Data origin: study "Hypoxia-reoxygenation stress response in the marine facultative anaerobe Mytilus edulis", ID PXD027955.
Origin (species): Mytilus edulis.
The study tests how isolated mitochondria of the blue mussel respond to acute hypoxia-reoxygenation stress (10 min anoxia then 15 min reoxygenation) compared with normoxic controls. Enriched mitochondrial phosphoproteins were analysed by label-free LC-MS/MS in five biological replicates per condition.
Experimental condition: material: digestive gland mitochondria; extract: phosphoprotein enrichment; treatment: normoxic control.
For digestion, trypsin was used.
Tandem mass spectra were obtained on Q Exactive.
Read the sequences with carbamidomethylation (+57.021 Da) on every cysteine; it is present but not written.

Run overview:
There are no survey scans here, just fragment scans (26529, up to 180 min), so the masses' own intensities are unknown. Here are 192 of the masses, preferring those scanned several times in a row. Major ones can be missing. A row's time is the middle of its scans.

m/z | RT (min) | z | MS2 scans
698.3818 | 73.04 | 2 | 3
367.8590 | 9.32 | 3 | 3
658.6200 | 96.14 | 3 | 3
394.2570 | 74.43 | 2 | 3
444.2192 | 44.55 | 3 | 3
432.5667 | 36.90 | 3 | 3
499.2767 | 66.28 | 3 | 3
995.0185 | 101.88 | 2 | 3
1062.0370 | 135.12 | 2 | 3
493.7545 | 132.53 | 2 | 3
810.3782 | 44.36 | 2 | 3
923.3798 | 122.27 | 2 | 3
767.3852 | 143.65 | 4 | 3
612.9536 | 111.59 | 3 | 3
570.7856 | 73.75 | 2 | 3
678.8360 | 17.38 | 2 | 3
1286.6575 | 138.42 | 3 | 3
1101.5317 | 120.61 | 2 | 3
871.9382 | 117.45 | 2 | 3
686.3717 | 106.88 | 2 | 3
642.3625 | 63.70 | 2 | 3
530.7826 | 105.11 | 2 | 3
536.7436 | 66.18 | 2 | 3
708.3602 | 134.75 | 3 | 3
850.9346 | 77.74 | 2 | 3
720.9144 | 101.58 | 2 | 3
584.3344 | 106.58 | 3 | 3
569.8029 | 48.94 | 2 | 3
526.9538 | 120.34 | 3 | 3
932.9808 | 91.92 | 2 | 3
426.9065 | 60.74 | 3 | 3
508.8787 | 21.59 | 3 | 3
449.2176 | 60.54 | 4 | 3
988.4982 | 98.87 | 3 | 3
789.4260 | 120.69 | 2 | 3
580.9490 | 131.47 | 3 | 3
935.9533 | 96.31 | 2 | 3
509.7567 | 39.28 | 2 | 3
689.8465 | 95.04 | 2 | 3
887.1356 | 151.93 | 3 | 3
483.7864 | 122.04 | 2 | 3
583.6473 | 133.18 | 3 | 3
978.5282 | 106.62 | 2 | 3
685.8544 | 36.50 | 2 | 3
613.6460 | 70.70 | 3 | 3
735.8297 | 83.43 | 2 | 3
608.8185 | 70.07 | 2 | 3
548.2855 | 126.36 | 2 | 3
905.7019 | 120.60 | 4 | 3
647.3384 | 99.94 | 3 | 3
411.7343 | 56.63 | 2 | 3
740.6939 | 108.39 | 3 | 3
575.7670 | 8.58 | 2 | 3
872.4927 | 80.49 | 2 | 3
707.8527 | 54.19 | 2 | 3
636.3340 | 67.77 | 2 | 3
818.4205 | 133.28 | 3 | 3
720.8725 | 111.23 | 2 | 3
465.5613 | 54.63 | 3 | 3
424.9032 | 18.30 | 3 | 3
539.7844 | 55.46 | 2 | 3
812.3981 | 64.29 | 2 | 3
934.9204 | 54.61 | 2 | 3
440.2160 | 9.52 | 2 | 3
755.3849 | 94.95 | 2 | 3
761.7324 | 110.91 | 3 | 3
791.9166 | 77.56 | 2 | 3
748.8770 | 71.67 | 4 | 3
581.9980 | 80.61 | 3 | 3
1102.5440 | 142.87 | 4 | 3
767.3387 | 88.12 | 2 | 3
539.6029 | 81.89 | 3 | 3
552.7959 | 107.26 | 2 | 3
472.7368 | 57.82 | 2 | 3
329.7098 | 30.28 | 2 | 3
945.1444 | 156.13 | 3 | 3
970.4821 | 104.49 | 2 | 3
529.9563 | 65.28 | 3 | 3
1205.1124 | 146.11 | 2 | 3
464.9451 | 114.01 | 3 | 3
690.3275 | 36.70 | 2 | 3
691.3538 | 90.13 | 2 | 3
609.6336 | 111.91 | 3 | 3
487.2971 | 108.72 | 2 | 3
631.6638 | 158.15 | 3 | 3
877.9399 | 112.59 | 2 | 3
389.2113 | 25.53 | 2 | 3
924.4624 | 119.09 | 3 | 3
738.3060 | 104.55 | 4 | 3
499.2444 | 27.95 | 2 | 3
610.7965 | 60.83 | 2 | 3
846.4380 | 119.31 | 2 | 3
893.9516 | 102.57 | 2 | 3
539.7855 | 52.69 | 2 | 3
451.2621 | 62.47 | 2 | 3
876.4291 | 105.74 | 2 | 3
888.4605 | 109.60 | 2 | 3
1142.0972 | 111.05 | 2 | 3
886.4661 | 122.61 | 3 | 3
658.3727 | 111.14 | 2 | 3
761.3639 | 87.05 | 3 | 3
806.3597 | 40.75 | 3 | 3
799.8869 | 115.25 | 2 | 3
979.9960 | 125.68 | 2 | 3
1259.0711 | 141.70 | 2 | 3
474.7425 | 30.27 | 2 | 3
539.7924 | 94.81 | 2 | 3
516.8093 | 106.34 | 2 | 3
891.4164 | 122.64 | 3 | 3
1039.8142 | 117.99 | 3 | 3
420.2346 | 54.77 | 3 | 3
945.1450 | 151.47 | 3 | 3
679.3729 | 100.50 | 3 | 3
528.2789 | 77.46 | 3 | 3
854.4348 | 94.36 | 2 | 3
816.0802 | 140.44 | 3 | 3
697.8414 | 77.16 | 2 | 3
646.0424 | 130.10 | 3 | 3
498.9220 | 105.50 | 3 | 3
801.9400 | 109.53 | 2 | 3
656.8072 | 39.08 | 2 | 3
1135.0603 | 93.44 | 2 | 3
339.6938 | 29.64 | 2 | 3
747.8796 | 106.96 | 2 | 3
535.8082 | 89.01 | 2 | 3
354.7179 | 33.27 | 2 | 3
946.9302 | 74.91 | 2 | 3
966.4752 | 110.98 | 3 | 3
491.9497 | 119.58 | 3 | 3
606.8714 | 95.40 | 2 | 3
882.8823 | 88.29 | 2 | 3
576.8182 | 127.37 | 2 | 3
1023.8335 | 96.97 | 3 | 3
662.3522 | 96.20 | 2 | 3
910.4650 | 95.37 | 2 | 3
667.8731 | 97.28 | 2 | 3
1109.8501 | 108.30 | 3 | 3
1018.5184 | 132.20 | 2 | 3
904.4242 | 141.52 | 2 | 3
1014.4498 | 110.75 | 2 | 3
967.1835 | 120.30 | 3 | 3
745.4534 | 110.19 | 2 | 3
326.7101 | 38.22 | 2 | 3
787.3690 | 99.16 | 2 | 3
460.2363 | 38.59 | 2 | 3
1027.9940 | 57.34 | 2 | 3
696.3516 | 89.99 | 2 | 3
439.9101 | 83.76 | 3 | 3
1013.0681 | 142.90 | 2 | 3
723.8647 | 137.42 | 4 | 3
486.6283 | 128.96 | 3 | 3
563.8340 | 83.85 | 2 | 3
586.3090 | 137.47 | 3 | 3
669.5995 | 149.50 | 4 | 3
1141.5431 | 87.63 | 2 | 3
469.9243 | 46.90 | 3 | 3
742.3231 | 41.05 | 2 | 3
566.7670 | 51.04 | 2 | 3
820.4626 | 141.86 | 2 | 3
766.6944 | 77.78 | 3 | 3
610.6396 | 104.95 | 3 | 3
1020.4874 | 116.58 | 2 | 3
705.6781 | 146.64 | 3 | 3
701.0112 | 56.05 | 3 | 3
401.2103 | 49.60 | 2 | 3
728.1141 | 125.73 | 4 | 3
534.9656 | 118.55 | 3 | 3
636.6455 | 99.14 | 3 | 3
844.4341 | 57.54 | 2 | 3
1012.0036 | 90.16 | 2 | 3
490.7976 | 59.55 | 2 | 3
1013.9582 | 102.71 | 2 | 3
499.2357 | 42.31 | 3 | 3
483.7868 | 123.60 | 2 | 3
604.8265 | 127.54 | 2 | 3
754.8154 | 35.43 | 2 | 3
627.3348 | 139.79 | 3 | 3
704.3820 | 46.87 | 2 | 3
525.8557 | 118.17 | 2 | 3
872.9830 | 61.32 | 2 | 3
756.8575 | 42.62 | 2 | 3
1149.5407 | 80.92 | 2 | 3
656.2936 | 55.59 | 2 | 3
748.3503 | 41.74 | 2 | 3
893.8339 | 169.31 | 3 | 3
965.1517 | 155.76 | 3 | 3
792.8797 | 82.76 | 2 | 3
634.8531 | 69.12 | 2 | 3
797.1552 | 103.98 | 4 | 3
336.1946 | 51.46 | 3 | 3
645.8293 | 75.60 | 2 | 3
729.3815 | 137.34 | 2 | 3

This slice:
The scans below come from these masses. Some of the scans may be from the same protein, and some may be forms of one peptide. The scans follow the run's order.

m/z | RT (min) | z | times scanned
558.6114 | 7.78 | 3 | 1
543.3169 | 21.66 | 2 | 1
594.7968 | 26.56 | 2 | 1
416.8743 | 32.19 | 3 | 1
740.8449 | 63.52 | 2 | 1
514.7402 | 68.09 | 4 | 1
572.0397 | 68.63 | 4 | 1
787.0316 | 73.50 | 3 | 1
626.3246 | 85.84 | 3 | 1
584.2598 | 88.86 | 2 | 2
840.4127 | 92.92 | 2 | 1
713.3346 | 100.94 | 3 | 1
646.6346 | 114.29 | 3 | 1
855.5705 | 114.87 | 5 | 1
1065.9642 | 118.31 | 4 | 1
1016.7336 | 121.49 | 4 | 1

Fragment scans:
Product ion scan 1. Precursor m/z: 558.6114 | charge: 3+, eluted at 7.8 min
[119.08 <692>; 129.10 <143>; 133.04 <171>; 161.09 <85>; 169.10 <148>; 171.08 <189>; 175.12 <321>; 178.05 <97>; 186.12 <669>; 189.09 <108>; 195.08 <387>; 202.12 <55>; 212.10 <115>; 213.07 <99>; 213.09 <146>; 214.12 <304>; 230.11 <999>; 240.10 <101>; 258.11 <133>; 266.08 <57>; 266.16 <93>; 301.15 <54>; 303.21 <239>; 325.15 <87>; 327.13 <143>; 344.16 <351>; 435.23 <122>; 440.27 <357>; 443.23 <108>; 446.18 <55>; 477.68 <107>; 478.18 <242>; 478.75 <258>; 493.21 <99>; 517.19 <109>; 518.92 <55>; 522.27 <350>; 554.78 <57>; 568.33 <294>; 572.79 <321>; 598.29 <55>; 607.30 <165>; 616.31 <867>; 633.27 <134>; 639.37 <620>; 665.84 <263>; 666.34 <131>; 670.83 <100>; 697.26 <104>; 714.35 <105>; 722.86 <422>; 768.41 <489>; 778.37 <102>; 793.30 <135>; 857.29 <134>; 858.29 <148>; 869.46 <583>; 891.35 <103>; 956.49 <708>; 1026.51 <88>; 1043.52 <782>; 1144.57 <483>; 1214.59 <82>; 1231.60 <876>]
Peaks accounted for: 175.12 = y1; 303.21 = y2; 440.27 = y3; 568.33 = y4; 639.37 = y5; 768.41 = y6; 869.46 = y7; 435.23 = y7++; 956.49 = y8; 478.75 = y8++; 1043.52 = y9; 522.27 = y9++; 1144.57 = y10; 572.79 = y10++; 1231.60 = y11; 616.31 = y11++; 665.84 = y12++; 722.86 = y13++; 230.11 = b2; 344.16 = b3; 443.23 = b4; 607.30 = y11-H2O++; 714.35 = y13-NH3++; 778.37 = y14-NH3++; 212.10 = b2-H2O; 213.09 = b2-NH3; 327.13 = b3-NH3; 202.12 = a2; 161.09 = internal-ST-CO; 171.08 = internal-ST-H2O; 186.12 = internal-NV-CO; 189.09 = internal-ST; 214.12 = internal-NV; 266.16 = internal-HK; 301.15 = internal-NVS
Best candidate: TQNVSTSSTEAQHKR (0.99)

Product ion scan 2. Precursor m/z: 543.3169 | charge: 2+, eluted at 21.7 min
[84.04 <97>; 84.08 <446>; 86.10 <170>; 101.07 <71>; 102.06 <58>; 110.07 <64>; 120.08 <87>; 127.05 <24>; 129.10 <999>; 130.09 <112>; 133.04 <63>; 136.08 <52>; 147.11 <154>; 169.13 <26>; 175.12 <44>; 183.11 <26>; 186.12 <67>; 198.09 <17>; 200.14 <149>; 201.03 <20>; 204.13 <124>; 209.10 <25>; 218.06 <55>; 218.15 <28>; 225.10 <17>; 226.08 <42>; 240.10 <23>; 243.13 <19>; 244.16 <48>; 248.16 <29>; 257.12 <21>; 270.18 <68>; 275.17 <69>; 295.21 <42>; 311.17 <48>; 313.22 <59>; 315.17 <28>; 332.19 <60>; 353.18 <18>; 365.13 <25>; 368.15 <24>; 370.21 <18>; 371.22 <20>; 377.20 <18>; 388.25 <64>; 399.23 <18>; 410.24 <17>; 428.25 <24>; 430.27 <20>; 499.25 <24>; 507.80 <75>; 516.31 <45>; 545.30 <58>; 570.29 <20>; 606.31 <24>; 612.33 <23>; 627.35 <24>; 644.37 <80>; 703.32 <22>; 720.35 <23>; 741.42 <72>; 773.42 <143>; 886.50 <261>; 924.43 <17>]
Peaks accounted for: 147.11 = y1; 204.13 = y2; 275.17 = y3; 388.25 = y4; 516.31 = y5; 644.37 = y6; 773.42 = y7; 886.50 = y8; 507.80 = y9++; 200.14 = b2; 313.22 = b3; 129.10 = y1-H2O; 130.09 = y1-NH3; 186.12 = y2-H2O; 371.22 = y4-NH3; 627.35 = y6-NH3; 183.11 = b2-NH3; 295.21 = b3-H2O; 370.21 = internal-QQL; 499.25 = internal-LEQQ; 84.04 = imm. E-H2O; 84.08 = imm. K-NH3; 86.10 = imm. L/I; 101.07 = imm. Q; 102.06 = imm. E
Best candidate: AKLEQQLAGK (0.99)

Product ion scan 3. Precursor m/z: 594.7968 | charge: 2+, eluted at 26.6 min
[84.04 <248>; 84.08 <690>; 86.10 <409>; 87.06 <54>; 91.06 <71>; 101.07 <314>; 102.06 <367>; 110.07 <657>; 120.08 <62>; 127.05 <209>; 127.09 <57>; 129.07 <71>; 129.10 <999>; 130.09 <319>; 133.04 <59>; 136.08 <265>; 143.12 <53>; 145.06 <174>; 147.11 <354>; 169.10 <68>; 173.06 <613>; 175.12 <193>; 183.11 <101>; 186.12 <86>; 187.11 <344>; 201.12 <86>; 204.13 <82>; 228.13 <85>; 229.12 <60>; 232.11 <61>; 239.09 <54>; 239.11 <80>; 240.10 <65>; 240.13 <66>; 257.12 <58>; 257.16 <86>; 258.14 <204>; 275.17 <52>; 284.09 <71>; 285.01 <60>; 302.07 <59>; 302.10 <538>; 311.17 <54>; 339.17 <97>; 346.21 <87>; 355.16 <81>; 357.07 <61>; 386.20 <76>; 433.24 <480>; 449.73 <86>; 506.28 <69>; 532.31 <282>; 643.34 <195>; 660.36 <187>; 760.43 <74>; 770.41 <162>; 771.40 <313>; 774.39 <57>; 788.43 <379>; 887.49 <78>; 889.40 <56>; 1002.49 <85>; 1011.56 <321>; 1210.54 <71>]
Peaks accounted for: 147.11 = y1; 275.17 = y2; 346.21 = y3; 433.24 = y4; 532.31 = y5; 660.36 = y6; 788.43 = y7; 887.49 = y8; 173.06 = b2; 302.10 = b3; 129.10 = y1-H2O; 130.09 = y1-NH3; 257.16 = y2-H2O; 258.14 = y2-NH3; 643.34 = y6-NH3; 770.41 = y7-H2O; 771.40 = y7-NH3; 386.20 = y7-NH3++; 284.09 = b3-H2O; 145.06 = a2; 84.04 = imm. E-H2O; 84.08 = imm. K-NH3; 101.07 = imm. Q; 102.06 = imm. E
Best candidate: GDEVQQVSAQK (0.99)

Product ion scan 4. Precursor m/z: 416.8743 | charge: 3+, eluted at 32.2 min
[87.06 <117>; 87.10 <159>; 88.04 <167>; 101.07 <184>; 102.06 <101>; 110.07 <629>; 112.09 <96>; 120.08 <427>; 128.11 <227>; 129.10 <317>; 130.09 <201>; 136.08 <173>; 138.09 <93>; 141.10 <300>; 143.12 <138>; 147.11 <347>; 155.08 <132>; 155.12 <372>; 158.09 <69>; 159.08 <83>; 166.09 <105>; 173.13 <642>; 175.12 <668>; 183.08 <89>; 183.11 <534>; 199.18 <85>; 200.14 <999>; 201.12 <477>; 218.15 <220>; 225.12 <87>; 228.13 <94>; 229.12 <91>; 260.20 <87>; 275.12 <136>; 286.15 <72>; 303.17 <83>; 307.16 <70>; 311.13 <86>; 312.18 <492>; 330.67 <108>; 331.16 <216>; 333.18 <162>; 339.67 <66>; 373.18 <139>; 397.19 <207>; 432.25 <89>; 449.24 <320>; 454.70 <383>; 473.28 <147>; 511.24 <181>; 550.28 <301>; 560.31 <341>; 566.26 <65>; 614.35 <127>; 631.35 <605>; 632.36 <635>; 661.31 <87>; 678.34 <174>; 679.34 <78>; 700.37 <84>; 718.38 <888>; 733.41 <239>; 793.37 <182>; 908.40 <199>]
Peaks accounted for: 175.12 = y1; 312.18 = y2; 449.24 = y3; 225.12 = y3++; 550.28 = y4; 678.34 = y5; 339.67 = y5++; 793.37 = y6; 397.19 = y6++; 908.40 = y7; 454.70 = y7++; 511.24 = y8++; 228.13 = b2; 158.09 = y1-NH3; 661.31 = y5-NH3; 330.67 = y5-H2O++; 331.16 = y5-NH3++; 87.06 = a1; 200.14 = a2; 88.04 = imm. D; 101.07 = imm. Q; 110.07 = imm. H; 112.09 = imm. R-NH3
Best candidate: NILDDQTHHR (0.99)

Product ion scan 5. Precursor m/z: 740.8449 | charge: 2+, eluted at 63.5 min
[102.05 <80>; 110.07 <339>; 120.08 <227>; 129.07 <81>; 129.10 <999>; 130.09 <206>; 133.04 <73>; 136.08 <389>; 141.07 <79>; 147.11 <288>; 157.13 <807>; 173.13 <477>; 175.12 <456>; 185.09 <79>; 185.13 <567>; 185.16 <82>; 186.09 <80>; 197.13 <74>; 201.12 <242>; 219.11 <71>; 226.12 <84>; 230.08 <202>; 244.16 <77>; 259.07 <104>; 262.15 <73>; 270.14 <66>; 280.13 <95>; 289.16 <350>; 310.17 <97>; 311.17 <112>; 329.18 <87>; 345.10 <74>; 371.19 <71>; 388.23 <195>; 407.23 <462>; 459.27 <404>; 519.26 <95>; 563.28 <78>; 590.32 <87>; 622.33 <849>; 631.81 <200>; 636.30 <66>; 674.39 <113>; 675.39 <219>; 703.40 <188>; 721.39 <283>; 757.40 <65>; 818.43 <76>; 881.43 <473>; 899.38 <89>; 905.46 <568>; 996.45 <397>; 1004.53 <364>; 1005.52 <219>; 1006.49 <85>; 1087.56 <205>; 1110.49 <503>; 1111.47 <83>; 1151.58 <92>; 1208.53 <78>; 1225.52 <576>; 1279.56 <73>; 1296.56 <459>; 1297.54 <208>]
Peaks accounted for: 175.12 = y1; 289.16 = y2; 388.23 = y3; 459.27 = y4; 622.33 = y5; 721.39 = y6; 881.43 = y7; 996.45 = y8; 1110.49 = y9; 1225.52 = y10; 1296.56 = y11; 185.13 = b2; 371.19 = b4; 157.13 = a2; 230.08 = internal-DN; 345.10 = internal-DND; 133.04 = imm. C(cam); 136.08 = imm. Y
Best candidate: ALADNDCVYAVNR (0.99)
Likely co-fragmented peptide: TVQM(+15.99)VSDLTQVSR (2+, m/z 740.38): 201.12 = b2; 262.15 = y2; 329.18 = b3; 590.32 = y5; 818.43 = y7; 905.46 = y8; 1004.53 = y9

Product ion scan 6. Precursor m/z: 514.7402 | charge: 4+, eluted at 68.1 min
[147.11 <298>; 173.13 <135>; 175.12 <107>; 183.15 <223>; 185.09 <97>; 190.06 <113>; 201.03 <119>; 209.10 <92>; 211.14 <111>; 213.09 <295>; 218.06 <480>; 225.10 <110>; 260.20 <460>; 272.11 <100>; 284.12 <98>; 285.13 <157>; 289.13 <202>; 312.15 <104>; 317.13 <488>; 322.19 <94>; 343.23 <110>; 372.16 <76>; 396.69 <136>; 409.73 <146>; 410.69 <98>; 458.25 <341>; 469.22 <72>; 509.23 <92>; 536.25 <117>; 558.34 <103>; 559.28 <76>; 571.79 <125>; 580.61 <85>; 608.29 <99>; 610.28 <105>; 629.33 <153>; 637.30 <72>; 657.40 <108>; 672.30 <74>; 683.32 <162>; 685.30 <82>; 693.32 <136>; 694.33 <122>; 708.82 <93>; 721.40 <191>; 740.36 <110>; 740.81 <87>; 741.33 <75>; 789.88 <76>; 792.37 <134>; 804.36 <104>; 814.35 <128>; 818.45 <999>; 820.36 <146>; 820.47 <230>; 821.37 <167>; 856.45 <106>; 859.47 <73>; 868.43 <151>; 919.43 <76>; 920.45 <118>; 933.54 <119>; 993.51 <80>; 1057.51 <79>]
Peaks accounted for: 147.11 = y1; 260.20 = y2; 693.32 = y6; 821.37 = y7; 920.45 = y8; 1057.51 = y9; 580.61 = y15+++; 218.06 = b2; 317.13 = b3; 804.36 = y7-NH3; 856.45 = y8-CH4SO; 993.51 = y9-CH4SO; 190.06 = a2; 289.13 = a3; 312.15 = internal-VPD; 372.16 = internal-SHF; 509.23 = internal-SHFH; 536.25 = internal-PDVSH; 683.32 = internal-PDVSHF
Best candidate: CGVPDVSHFHVQGNM(+15.99)DIK (0.90)

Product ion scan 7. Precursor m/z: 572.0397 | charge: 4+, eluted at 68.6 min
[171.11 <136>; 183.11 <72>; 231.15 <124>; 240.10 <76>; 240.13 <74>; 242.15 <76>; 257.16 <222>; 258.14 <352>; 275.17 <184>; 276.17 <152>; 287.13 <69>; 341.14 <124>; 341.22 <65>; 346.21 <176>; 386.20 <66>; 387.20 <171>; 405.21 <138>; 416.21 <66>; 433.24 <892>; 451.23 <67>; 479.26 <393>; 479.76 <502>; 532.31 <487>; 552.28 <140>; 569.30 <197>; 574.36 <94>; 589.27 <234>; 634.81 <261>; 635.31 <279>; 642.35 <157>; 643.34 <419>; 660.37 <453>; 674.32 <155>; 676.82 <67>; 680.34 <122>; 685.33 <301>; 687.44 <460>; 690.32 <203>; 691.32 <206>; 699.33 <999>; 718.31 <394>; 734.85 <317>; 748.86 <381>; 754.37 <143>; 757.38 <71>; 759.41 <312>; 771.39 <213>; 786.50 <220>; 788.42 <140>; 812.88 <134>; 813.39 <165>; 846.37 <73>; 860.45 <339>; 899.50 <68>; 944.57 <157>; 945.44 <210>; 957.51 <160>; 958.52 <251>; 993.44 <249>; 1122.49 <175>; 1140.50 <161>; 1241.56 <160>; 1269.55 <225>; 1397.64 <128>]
Peaks accounted for: 275.17 = y2; 346.21 = y3; 433.24 = y4; 532.31 = y5; 660.37 = y6; 788.42 = y7; 754.37 = y13++; 276.17 = b2; 405.21 = b3; 552.28 = b4; 680.34 = b5; 634.81 = b10++; 1397.64 = b11; 699.33 = b11++; 748.86 = b12++; 812.88 = b13++; 257.16 = y2-H2O; 258.14 = y2-NH3; 416.21 = y4-NH3; 642.35 = y6-H2O; 643.34 = y6-NH3; 771.39 = y7-NH3; 386.20 = y7-NH3++; 387.20 = b3-H2O; 690.32 = b11-H2O++; 287.13 = internal-SAQ; 589.27 = internal-PYRGD; 718.31 = internal-PYRGDE; 635.31 = b10++ 13C; 813.39 = b13++ 13C
Best candidate: KFEFQPYRGDEVQQVSAQK with an M+1 precursor (0.99)

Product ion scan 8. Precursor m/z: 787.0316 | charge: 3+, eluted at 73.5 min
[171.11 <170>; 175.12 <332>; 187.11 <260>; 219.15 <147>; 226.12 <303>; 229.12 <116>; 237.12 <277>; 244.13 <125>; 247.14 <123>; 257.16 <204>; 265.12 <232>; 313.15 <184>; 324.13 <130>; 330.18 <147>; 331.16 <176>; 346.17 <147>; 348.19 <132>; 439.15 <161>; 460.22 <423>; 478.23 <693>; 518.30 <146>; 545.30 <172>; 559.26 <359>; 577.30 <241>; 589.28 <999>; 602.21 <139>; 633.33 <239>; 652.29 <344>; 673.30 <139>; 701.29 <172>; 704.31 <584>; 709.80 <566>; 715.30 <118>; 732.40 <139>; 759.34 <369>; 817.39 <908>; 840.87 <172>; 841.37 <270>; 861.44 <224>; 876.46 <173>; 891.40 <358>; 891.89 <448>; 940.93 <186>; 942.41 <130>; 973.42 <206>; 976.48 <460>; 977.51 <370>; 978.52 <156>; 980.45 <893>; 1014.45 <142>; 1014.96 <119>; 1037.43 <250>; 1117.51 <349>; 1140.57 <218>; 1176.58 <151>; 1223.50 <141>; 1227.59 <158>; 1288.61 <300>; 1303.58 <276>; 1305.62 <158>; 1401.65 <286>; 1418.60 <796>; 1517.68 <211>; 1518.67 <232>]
Peaks accounted for: 175.12 = y1; 589.28 = y4; 704.31 = y5; 817.39 = y6; 980.45 = y7; 1117.51 = y8; 559.26 = y8++; 1303.58 = y10; 652.29 = y10++; 1418.60 = y11; 709.80 = y11++; 1517.68 = y12; 759.34 = y12++; 840.87 = y13++; 891.40 = y14++; 940.93 = y15++; 331.16 = b3; 478.23 = b4; 577.30 = b5; 701.29 = y11-NH3++; 313.15 = b3-H2O; 460.22 = b4-H2O; 219.15 = internal-FV-CO; 229.12 = internal-ID; 237.12 = internal-TY-CO; 244.13 = internal-DK; 247.14 = internal-FV; 265.12 = internal-TY; 324.13 = internal-GEH; 330.18 = internal-FVT-H2O; 348.19 = internal-FVT; 439.15 = internal-N(+0.98)GEH; 841.37 = y13++ 13C; 891.89 = y14++ 13C
Best candidate: SDKFVTYVN(+0.98)GEHYIDYNHR with an M+1 precursor (0.90)

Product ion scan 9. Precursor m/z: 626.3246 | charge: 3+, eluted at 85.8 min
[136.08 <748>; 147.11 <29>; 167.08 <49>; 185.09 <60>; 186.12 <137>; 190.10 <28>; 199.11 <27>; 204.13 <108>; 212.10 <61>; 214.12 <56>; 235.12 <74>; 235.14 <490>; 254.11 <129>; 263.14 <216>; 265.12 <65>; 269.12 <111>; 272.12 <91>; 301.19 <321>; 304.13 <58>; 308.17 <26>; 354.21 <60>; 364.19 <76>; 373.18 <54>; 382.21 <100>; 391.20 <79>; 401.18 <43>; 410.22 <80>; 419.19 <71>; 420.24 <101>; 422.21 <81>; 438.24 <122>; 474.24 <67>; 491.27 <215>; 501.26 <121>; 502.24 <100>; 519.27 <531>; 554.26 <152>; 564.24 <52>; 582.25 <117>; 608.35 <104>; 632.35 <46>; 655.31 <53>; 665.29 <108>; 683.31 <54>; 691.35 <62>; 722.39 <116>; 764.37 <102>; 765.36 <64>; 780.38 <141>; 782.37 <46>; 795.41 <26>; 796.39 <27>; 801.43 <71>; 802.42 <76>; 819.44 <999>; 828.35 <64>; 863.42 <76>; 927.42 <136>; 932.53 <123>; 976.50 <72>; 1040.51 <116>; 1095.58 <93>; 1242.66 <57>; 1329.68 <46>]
Peaks accounted for: 147.11 = y1; 204.13 = y2; 301.19 = y3; 438.24 = y4; 608.35 = y6; 722.39 = y7; 819.44 = y8; 410.22 = y8++; 932.53 = y9; 1095.58 = y10; 1242.66 = y11; 1329.68 = y12; 263.14 = b2; 364.19 = b3; 782.37 = b7; 186.12 = y2-H2O; 420.24 = y4-H2O; 802.42 = y8-NH3; 927.42 = b8-H2O; 1040.51 = b9-H2O; 780.38 = b14-NH3++; 235.14 = a2; 167.08 = internal-PS-H2O; 185.09 = internal-PS; 199.11 = internal-TP; 212.10 = internal-PN; 235.12 = internal-HP; 254.11 = internal-PSS-H2O; 265.12 = internal-YT; 269.12 = internal-PNG; 272.12 = internal-PSS; 308.17 = internal-GLH; 382.21 = internal-IPNG; 419.19 = internal-PSSF; 422.21 = internal-NGLH; 519.27 = internal-PNGLH; 582.25 = internal-PSSFY; 136.08 = imm. Y
Best candidate: VYTPSSFYIPNGLHPGK (0.99)

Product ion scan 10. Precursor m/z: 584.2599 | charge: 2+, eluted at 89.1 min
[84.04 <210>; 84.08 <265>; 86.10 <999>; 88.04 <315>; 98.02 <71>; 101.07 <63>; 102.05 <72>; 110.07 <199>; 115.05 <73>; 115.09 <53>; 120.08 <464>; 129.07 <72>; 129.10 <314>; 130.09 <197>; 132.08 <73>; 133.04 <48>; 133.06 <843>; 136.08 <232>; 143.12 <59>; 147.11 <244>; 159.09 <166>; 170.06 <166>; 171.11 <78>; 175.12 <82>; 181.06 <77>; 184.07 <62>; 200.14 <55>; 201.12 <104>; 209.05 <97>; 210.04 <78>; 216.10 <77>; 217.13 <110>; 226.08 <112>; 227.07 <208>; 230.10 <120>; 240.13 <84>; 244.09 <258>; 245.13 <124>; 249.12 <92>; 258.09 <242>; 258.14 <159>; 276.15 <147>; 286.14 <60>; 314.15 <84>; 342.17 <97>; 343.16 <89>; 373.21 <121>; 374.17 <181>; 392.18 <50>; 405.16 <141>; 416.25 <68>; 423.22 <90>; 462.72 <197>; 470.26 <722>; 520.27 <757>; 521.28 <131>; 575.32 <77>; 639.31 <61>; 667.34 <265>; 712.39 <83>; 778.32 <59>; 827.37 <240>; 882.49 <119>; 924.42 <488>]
Peaks accounted for: 147.11 = y1; 276.15 = y2; 423.22 = y3; 520.27 = y4; 667.34 = y5; 827.37 = y6; 924.42 = y7; 462.72 = y7++; 244.09 = b2; 129.10 = y1-H2O; 130.09 = y1-NH3; 258.14 = y2-H2O; 226.08 = b2-H2O; 227.07 = b2-NH3; 88.04 = a1; 216.10 = a2; 374.17 = internal-PFE; 405.16 = internal-PCF; 778.32 = internal-PCFPFE; 84.04 = imm. E-H2O; 84.08 = imm. K-NH3; 101.07 = imm. Q; 102.05 = imm. E; 120.08 = imm. F; 133.04 = imm. C(cam)
Best candidate: DQPCFPFEK (0.99)

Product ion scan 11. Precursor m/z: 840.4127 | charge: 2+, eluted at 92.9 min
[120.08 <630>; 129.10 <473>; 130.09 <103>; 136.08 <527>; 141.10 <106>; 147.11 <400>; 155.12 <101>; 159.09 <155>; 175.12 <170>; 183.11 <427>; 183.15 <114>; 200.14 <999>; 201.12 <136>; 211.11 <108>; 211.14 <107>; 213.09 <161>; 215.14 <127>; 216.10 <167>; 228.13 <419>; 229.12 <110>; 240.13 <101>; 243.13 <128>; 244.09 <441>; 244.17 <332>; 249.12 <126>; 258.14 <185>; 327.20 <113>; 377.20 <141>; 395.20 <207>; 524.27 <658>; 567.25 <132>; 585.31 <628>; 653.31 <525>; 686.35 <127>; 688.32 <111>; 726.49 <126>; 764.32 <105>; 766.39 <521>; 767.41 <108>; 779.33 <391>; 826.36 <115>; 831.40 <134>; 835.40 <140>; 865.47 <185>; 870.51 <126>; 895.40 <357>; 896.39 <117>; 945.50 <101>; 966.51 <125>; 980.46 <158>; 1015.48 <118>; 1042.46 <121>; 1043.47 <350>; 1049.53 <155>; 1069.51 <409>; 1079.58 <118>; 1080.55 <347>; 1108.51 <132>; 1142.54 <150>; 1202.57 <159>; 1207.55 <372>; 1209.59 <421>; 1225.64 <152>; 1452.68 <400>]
Peaks accounted for: 147.11 = y1; 377.20 = y3; 524.27 = y4; 653.31 = y5; 766.39 = y6; 865.47 = y7; 966.51 = y8; 1080.55 = y9; 1209.59 = y10; 1452.68 = y12; 228.13 = b2; 129.10 = y1-H2O; 130.09 = y1-NH3; 258.14 = y2-H2O; 211.11 = b2-NH3; 200.14 = a2; 831.40 = precursor-H2O++; 183.11 = internal-TV-H2O; 201.12 = internal-TV; 215.14 = internal-LE-CO; 216.10 = internal-NT; 243.13 = internal-LE; 244.09 = internal-NE; 249.12 = internal-FT; 120.08 = imm. F
Best candidate: NLNEENTVLEFTEK (0.99)

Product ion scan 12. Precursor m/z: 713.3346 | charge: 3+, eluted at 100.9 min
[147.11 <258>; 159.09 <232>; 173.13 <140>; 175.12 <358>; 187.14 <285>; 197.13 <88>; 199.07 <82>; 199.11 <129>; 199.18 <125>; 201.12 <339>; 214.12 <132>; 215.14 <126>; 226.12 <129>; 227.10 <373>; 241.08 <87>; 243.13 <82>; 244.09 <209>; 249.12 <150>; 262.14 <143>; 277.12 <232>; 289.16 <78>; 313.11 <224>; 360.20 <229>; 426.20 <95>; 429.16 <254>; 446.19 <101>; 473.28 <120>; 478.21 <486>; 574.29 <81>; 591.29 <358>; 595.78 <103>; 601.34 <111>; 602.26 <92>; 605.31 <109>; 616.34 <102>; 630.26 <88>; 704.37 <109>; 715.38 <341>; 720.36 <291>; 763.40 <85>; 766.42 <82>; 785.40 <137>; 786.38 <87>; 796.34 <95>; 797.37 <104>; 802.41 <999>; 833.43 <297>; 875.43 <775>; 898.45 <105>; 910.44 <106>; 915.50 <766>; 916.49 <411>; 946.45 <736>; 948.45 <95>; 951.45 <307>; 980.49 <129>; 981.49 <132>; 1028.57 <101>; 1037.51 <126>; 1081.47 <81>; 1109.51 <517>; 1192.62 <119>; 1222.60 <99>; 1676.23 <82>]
Peaks accounted for: 147.11 = y1; 262.14 = y2; 478.21 = y4; 591.29 = y5; 704.37 = y6; 833.43 = y7; 980.49 = y8; 1037.51 = y9; 797.37 = y14++; 214.12 = b2; 574.29 = y10-H2O++; 1081.47 = b10-H2O; 981.49 = y8 13C
Best candidate: VNESLPESDQGFEIISEDK with an M+2 precursor (0.90) / VN(+0.98)ESLPESDQGFEIISEDK with an M+1 precursor (0.05)
The 1 Da shift has two readings: isotope or deamidation.

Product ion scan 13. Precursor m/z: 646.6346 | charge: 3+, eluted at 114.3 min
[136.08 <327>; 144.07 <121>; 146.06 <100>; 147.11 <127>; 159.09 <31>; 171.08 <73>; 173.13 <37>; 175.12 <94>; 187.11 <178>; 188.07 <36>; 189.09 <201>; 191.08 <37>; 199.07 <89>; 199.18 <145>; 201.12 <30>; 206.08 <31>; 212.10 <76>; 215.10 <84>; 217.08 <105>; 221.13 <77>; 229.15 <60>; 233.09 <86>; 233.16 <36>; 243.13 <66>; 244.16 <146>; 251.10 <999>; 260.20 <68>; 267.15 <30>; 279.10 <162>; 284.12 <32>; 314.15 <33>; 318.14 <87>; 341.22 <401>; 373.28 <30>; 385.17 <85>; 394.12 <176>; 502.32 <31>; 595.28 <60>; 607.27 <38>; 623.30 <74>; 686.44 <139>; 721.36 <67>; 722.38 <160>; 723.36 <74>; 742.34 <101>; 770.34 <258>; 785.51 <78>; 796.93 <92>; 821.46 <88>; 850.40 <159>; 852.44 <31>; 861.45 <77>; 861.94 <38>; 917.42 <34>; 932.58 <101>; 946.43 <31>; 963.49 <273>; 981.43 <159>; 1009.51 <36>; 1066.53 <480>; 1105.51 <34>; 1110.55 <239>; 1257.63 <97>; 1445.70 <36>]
Peaks accounted for: 147.11 = y1; 244.16 = y2; 341.22 = y3; 721.36 = y6; 850.40 = y7; 963.49 = y8; 1110.55 = y9; 1257.63 = y10; 1445.70 = y12; 723.36 = y12++; 279.10 = b2; 394.12 = b3; 251.10 = a2; 171.08 = internal-ST-H2O; 187.11 = internal-VS; 189.09 = internal-ST; 215.10 = internal-DV; 243.13 = internal-LE; 136.08 = imm. Y
Best candidate: DYDVSTFFLEENHPPK (0.99)

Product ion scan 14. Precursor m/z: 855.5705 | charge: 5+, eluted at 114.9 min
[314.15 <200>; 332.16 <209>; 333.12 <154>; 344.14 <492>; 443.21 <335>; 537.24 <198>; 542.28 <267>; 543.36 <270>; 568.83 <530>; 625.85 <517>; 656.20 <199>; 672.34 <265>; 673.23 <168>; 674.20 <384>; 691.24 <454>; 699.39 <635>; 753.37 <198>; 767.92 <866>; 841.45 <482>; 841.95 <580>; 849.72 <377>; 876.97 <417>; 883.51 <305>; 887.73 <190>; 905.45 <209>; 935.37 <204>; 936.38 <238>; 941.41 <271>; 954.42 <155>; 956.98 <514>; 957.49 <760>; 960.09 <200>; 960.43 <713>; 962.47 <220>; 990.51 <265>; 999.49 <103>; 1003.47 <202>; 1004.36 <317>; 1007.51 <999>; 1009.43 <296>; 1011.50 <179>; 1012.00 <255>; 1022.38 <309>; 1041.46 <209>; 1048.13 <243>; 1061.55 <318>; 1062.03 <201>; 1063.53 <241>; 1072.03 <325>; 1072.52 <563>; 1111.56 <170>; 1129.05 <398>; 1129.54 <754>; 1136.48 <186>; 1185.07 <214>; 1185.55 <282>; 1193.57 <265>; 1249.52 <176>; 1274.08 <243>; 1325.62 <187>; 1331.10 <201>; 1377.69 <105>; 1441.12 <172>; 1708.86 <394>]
Peaks accounted for: 543.36 = y5; 883.51 = y8; 568.83 = y10++; 625.85 = y11++; 699.39 = y12++; 767.92 = y13++; 841.45 = y14++; 876.97 = y15++; 956.98 = y16++; 1007.51 = y17++; 1072.03 = y18++; 1129.05 = y19++; 1193.57 = y20++; 1331.10 = y22++; 887.73 = y22+++; 960.09 = y24+++; 333.12 = b4; 691.24 = b7; 935.37 = b9; 1022.38 = b10; 1249.52 = b12; 1063.53 = y18-NH3++; 1185.07 = y20-NH3++; 673.23 = b7-H2O; 674.20 = b7-NH3; 1004.36 = b10-H2O; 314.15 = internal-PFS-H2O; 332.16 = internal-PFS; 841.95 = y14++ 13C; 936.38 = b9 13C; 957.49 = y16++ 13C; 1129.54 = y19++ 13C
Best candidate: GAGM(+15.99)DNEPFSINFGCDCENETCAFHFNPRPNEGVVIR (0.99)

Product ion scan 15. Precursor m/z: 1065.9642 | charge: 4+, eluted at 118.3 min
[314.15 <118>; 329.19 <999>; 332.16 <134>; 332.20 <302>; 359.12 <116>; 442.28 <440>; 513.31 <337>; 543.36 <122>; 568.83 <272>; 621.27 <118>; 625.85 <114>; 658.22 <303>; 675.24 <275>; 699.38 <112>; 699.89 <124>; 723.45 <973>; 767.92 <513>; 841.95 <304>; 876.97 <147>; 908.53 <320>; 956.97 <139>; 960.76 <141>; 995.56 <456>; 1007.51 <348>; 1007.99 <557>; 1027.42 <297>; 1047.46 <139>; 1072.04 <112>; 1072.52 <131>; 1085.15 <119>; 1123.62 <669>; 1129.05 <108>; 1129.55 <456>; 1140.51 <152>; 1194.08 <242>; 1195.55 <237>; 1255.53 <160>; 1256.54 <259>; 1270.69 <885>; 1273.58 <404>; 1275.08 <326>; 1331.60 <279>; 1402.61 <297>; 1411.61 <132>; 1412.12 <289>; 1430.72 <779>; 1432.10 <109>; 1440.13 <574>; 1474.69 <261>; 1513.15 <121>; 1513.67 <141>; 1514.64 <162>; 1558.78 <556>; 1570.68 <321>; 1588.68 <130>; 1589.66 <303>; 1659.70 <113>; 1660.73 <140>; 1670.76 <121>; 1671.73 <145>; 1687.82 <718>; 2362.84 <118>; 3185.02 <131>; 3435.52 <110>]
Peaks accounted for: 543.36 = y5; 568.83 = y10++; 625.85 = y11++; 699.38 = y12++; 767.92 = y13++; 876.97 = y15++; 956.97 = y16++; 1007.51 = y17++; 1072.04 = y18++; 1129.55 = y19++; 1194.08 = y20++; 1331.60 = y22++; 1411.61 = y23++; 1440.13 = y24++; 1513.67 = y25++; 1570.68 = y26++; 1047.46 = y26+++; 1085.15 = y27+++; 1670.76 = y28++; 1195.55 = y30+++; 675.24 = b7; 1402.61 = y23-H2O++; 658.22 = b7-NH3; 314.15 = internal-PFS-H2O; 332.16 = internal-PFS; 699.89 = y12++ 13C; 1412.12 = y23++ 13C
Best candidate: GAGMDNEPFSINFGCDCEN(+0.98)ETCAFHFNPRPNEGVVIR with an M+2 precursor (0.75) / GAGMDNEPFSINFGCDCENETCAFHFNPRPNEGVVIR with an M+3 precursor (0.10)
The 1 Da shift has two readings: isotope or deamidation.

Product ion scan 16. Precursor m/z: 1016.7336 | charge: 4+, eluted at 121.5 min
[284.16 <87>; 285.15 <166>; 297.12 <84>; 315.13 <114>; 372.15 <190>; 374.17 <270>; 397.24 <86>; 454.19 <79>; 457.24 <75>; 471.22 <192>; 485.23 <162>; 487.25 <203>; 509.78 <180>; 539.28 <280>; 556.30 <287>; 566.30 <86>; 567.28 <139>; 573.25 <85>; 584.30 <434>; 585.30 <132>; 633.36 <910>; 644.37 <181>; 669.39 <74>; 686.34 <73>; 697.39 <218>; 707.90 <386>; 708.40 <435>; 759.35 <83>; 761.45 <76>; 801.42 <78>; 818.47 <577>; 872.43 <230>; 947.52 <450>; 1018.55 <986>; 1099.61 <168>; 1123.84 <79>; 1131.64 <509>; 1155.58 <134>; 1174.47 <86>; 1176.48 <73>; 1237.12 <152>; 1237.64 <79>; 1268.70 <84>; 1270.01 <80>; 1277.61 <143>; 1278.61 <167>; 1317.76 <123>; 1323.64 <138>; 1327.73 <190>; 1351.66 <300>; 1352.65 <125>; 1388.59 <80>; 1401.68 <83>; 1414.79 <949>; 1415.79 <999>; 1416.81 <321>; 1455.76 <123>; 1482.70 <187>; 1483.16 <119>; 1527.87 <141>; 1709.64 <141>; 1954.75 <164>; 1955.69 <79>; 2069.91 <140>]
Peaks accounted for: 633.36 = y5; 761.45 = y6; 818.47 = y7; 947.52 = y8; 1018.55 = y9; 509.78 = y9++; 1131.64 = y10; 1414.79 = y13; 707.90 = y13++; 1527.87 = y14; 1401.68 = y26++; 485.23 = b5; 584.30 = b6; 697.39 = b7; 567.28 = b6-NH3; 457.24 = a5; 669.39 = a7; 284.16 = internal-PSV; 285.15 = internal-GQV; 297.12 = internal-EGQ-H2O; 315.13 = internal-EGQ; 372.15 = internal-GEGQ; 397.24 = internal-IPSV; 487.25 = internal-PFEI; 708.40 = y13++ 13C; 1415.79 = y13 13C
Best candidate: IGEGQVIMNCCTGGDWGEEEKADIPSVIAEGKPFEIK (0.90)

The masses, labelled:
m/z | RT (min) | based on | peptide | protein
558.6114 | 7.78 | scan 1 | TQNVSTSSTEAQHKR | SMP-LTD domain-containing protein (A0A8S3SA73)
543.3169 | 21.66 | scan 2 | AKLEQQLAGK | SRGAP (A0A8S3SW40)
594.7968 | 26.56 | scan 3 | GDEVQQVSAQK | SRGAP (A0A8S3SW40)
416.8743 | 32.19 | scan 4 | NILDDQTHHR | TMED7 (A0A8S3UD45)
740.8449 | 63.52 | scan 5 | ALADNDCVYAVNR | THOP1 (A0A8S3VGP3)
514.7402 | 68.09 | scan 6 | CGVPDVSHFHVQGNM(+15.99)DIK | Galectin domain-containing protein (A0A8S3VNS3)
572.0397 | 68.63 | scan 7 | KFEFQPYRGDEVQQVSAQK with an M+1 precursor | SRGAP (A0A8S3SW40)
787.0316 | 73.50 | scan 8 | SDKFVTYVN(+0.98)GEHYIDYNHR with an M+1 precursor | Galectin domain-containing protein (A0A8S3VNS3)
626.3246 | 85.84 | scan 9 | VYTPSSFYIPNGLHPGK | a variant or close relative of Galectin domain-containing protein (A0A8S3VNS3)
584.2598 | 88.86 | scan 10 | DQPCFPFEK | Galectin domain-containing protein (A0A8S3VNS3)
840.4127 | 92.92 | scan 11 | NLNEENTVLEFTEK | THOP1 (A0A8S3VGP3)
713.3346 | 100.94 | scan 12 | VNESLPESDQGFEIISEDK with an M+2 precursor | SMP-LTD domain-containing protein (A0A8S3SA73)
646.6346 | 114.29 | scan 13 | DYDVSTFFLEENHPPK | SRGAP (A0A8S3SW40)
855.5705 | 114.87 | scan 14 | GAGM(+15.99)DNEPFSINFGCDCENETCAFHFNPRPNEGVVIR | Galectin domain-containing protein (A0A8S3VNS3)
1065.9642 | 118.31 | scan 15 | GAGMDNEPFSINFGCDCEN(+0.98)ETCAFHFNPRPNEGVVIR with an M+2 precursor (uncertain) | Galectin domain-containing protein (A0A8S3VNS3)
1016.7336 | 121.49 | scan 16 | IGEGQVIMNCCTGGDWGEEEKADIPSVIAEGKPFEIK | a variant or close relative of Galectin domain-containing protein (A0A8S3VNS3)

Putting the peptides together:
- Scans 1 and 12: 2 peptides of SMP-LTD domain-containing protein (MEDL_28915, A0A8S3SA73). These scans cover residues 544-562 and 613-627 of its 842 residues.
- Scans 2, 3, 7 and 13: 4 peptides of SRGAP (MEDL_34424, A0A8S3SW40). These scans cover residues 172-181, 305-323 and 369-384 of its 396 residues.
- Scans 5 and 11: 2 peptides of THOP1 (MEDL_68203, A0A8S3VGP3). These scans cover residues 158-170 and 271-284 of its 772 residues.
- Scans 6, 8, 9, 10, 14, 15 and 16: 6 peptides of Galectin domain-containing protein (MEDL_66897, A0A8S3VNS3) or of its close relatives.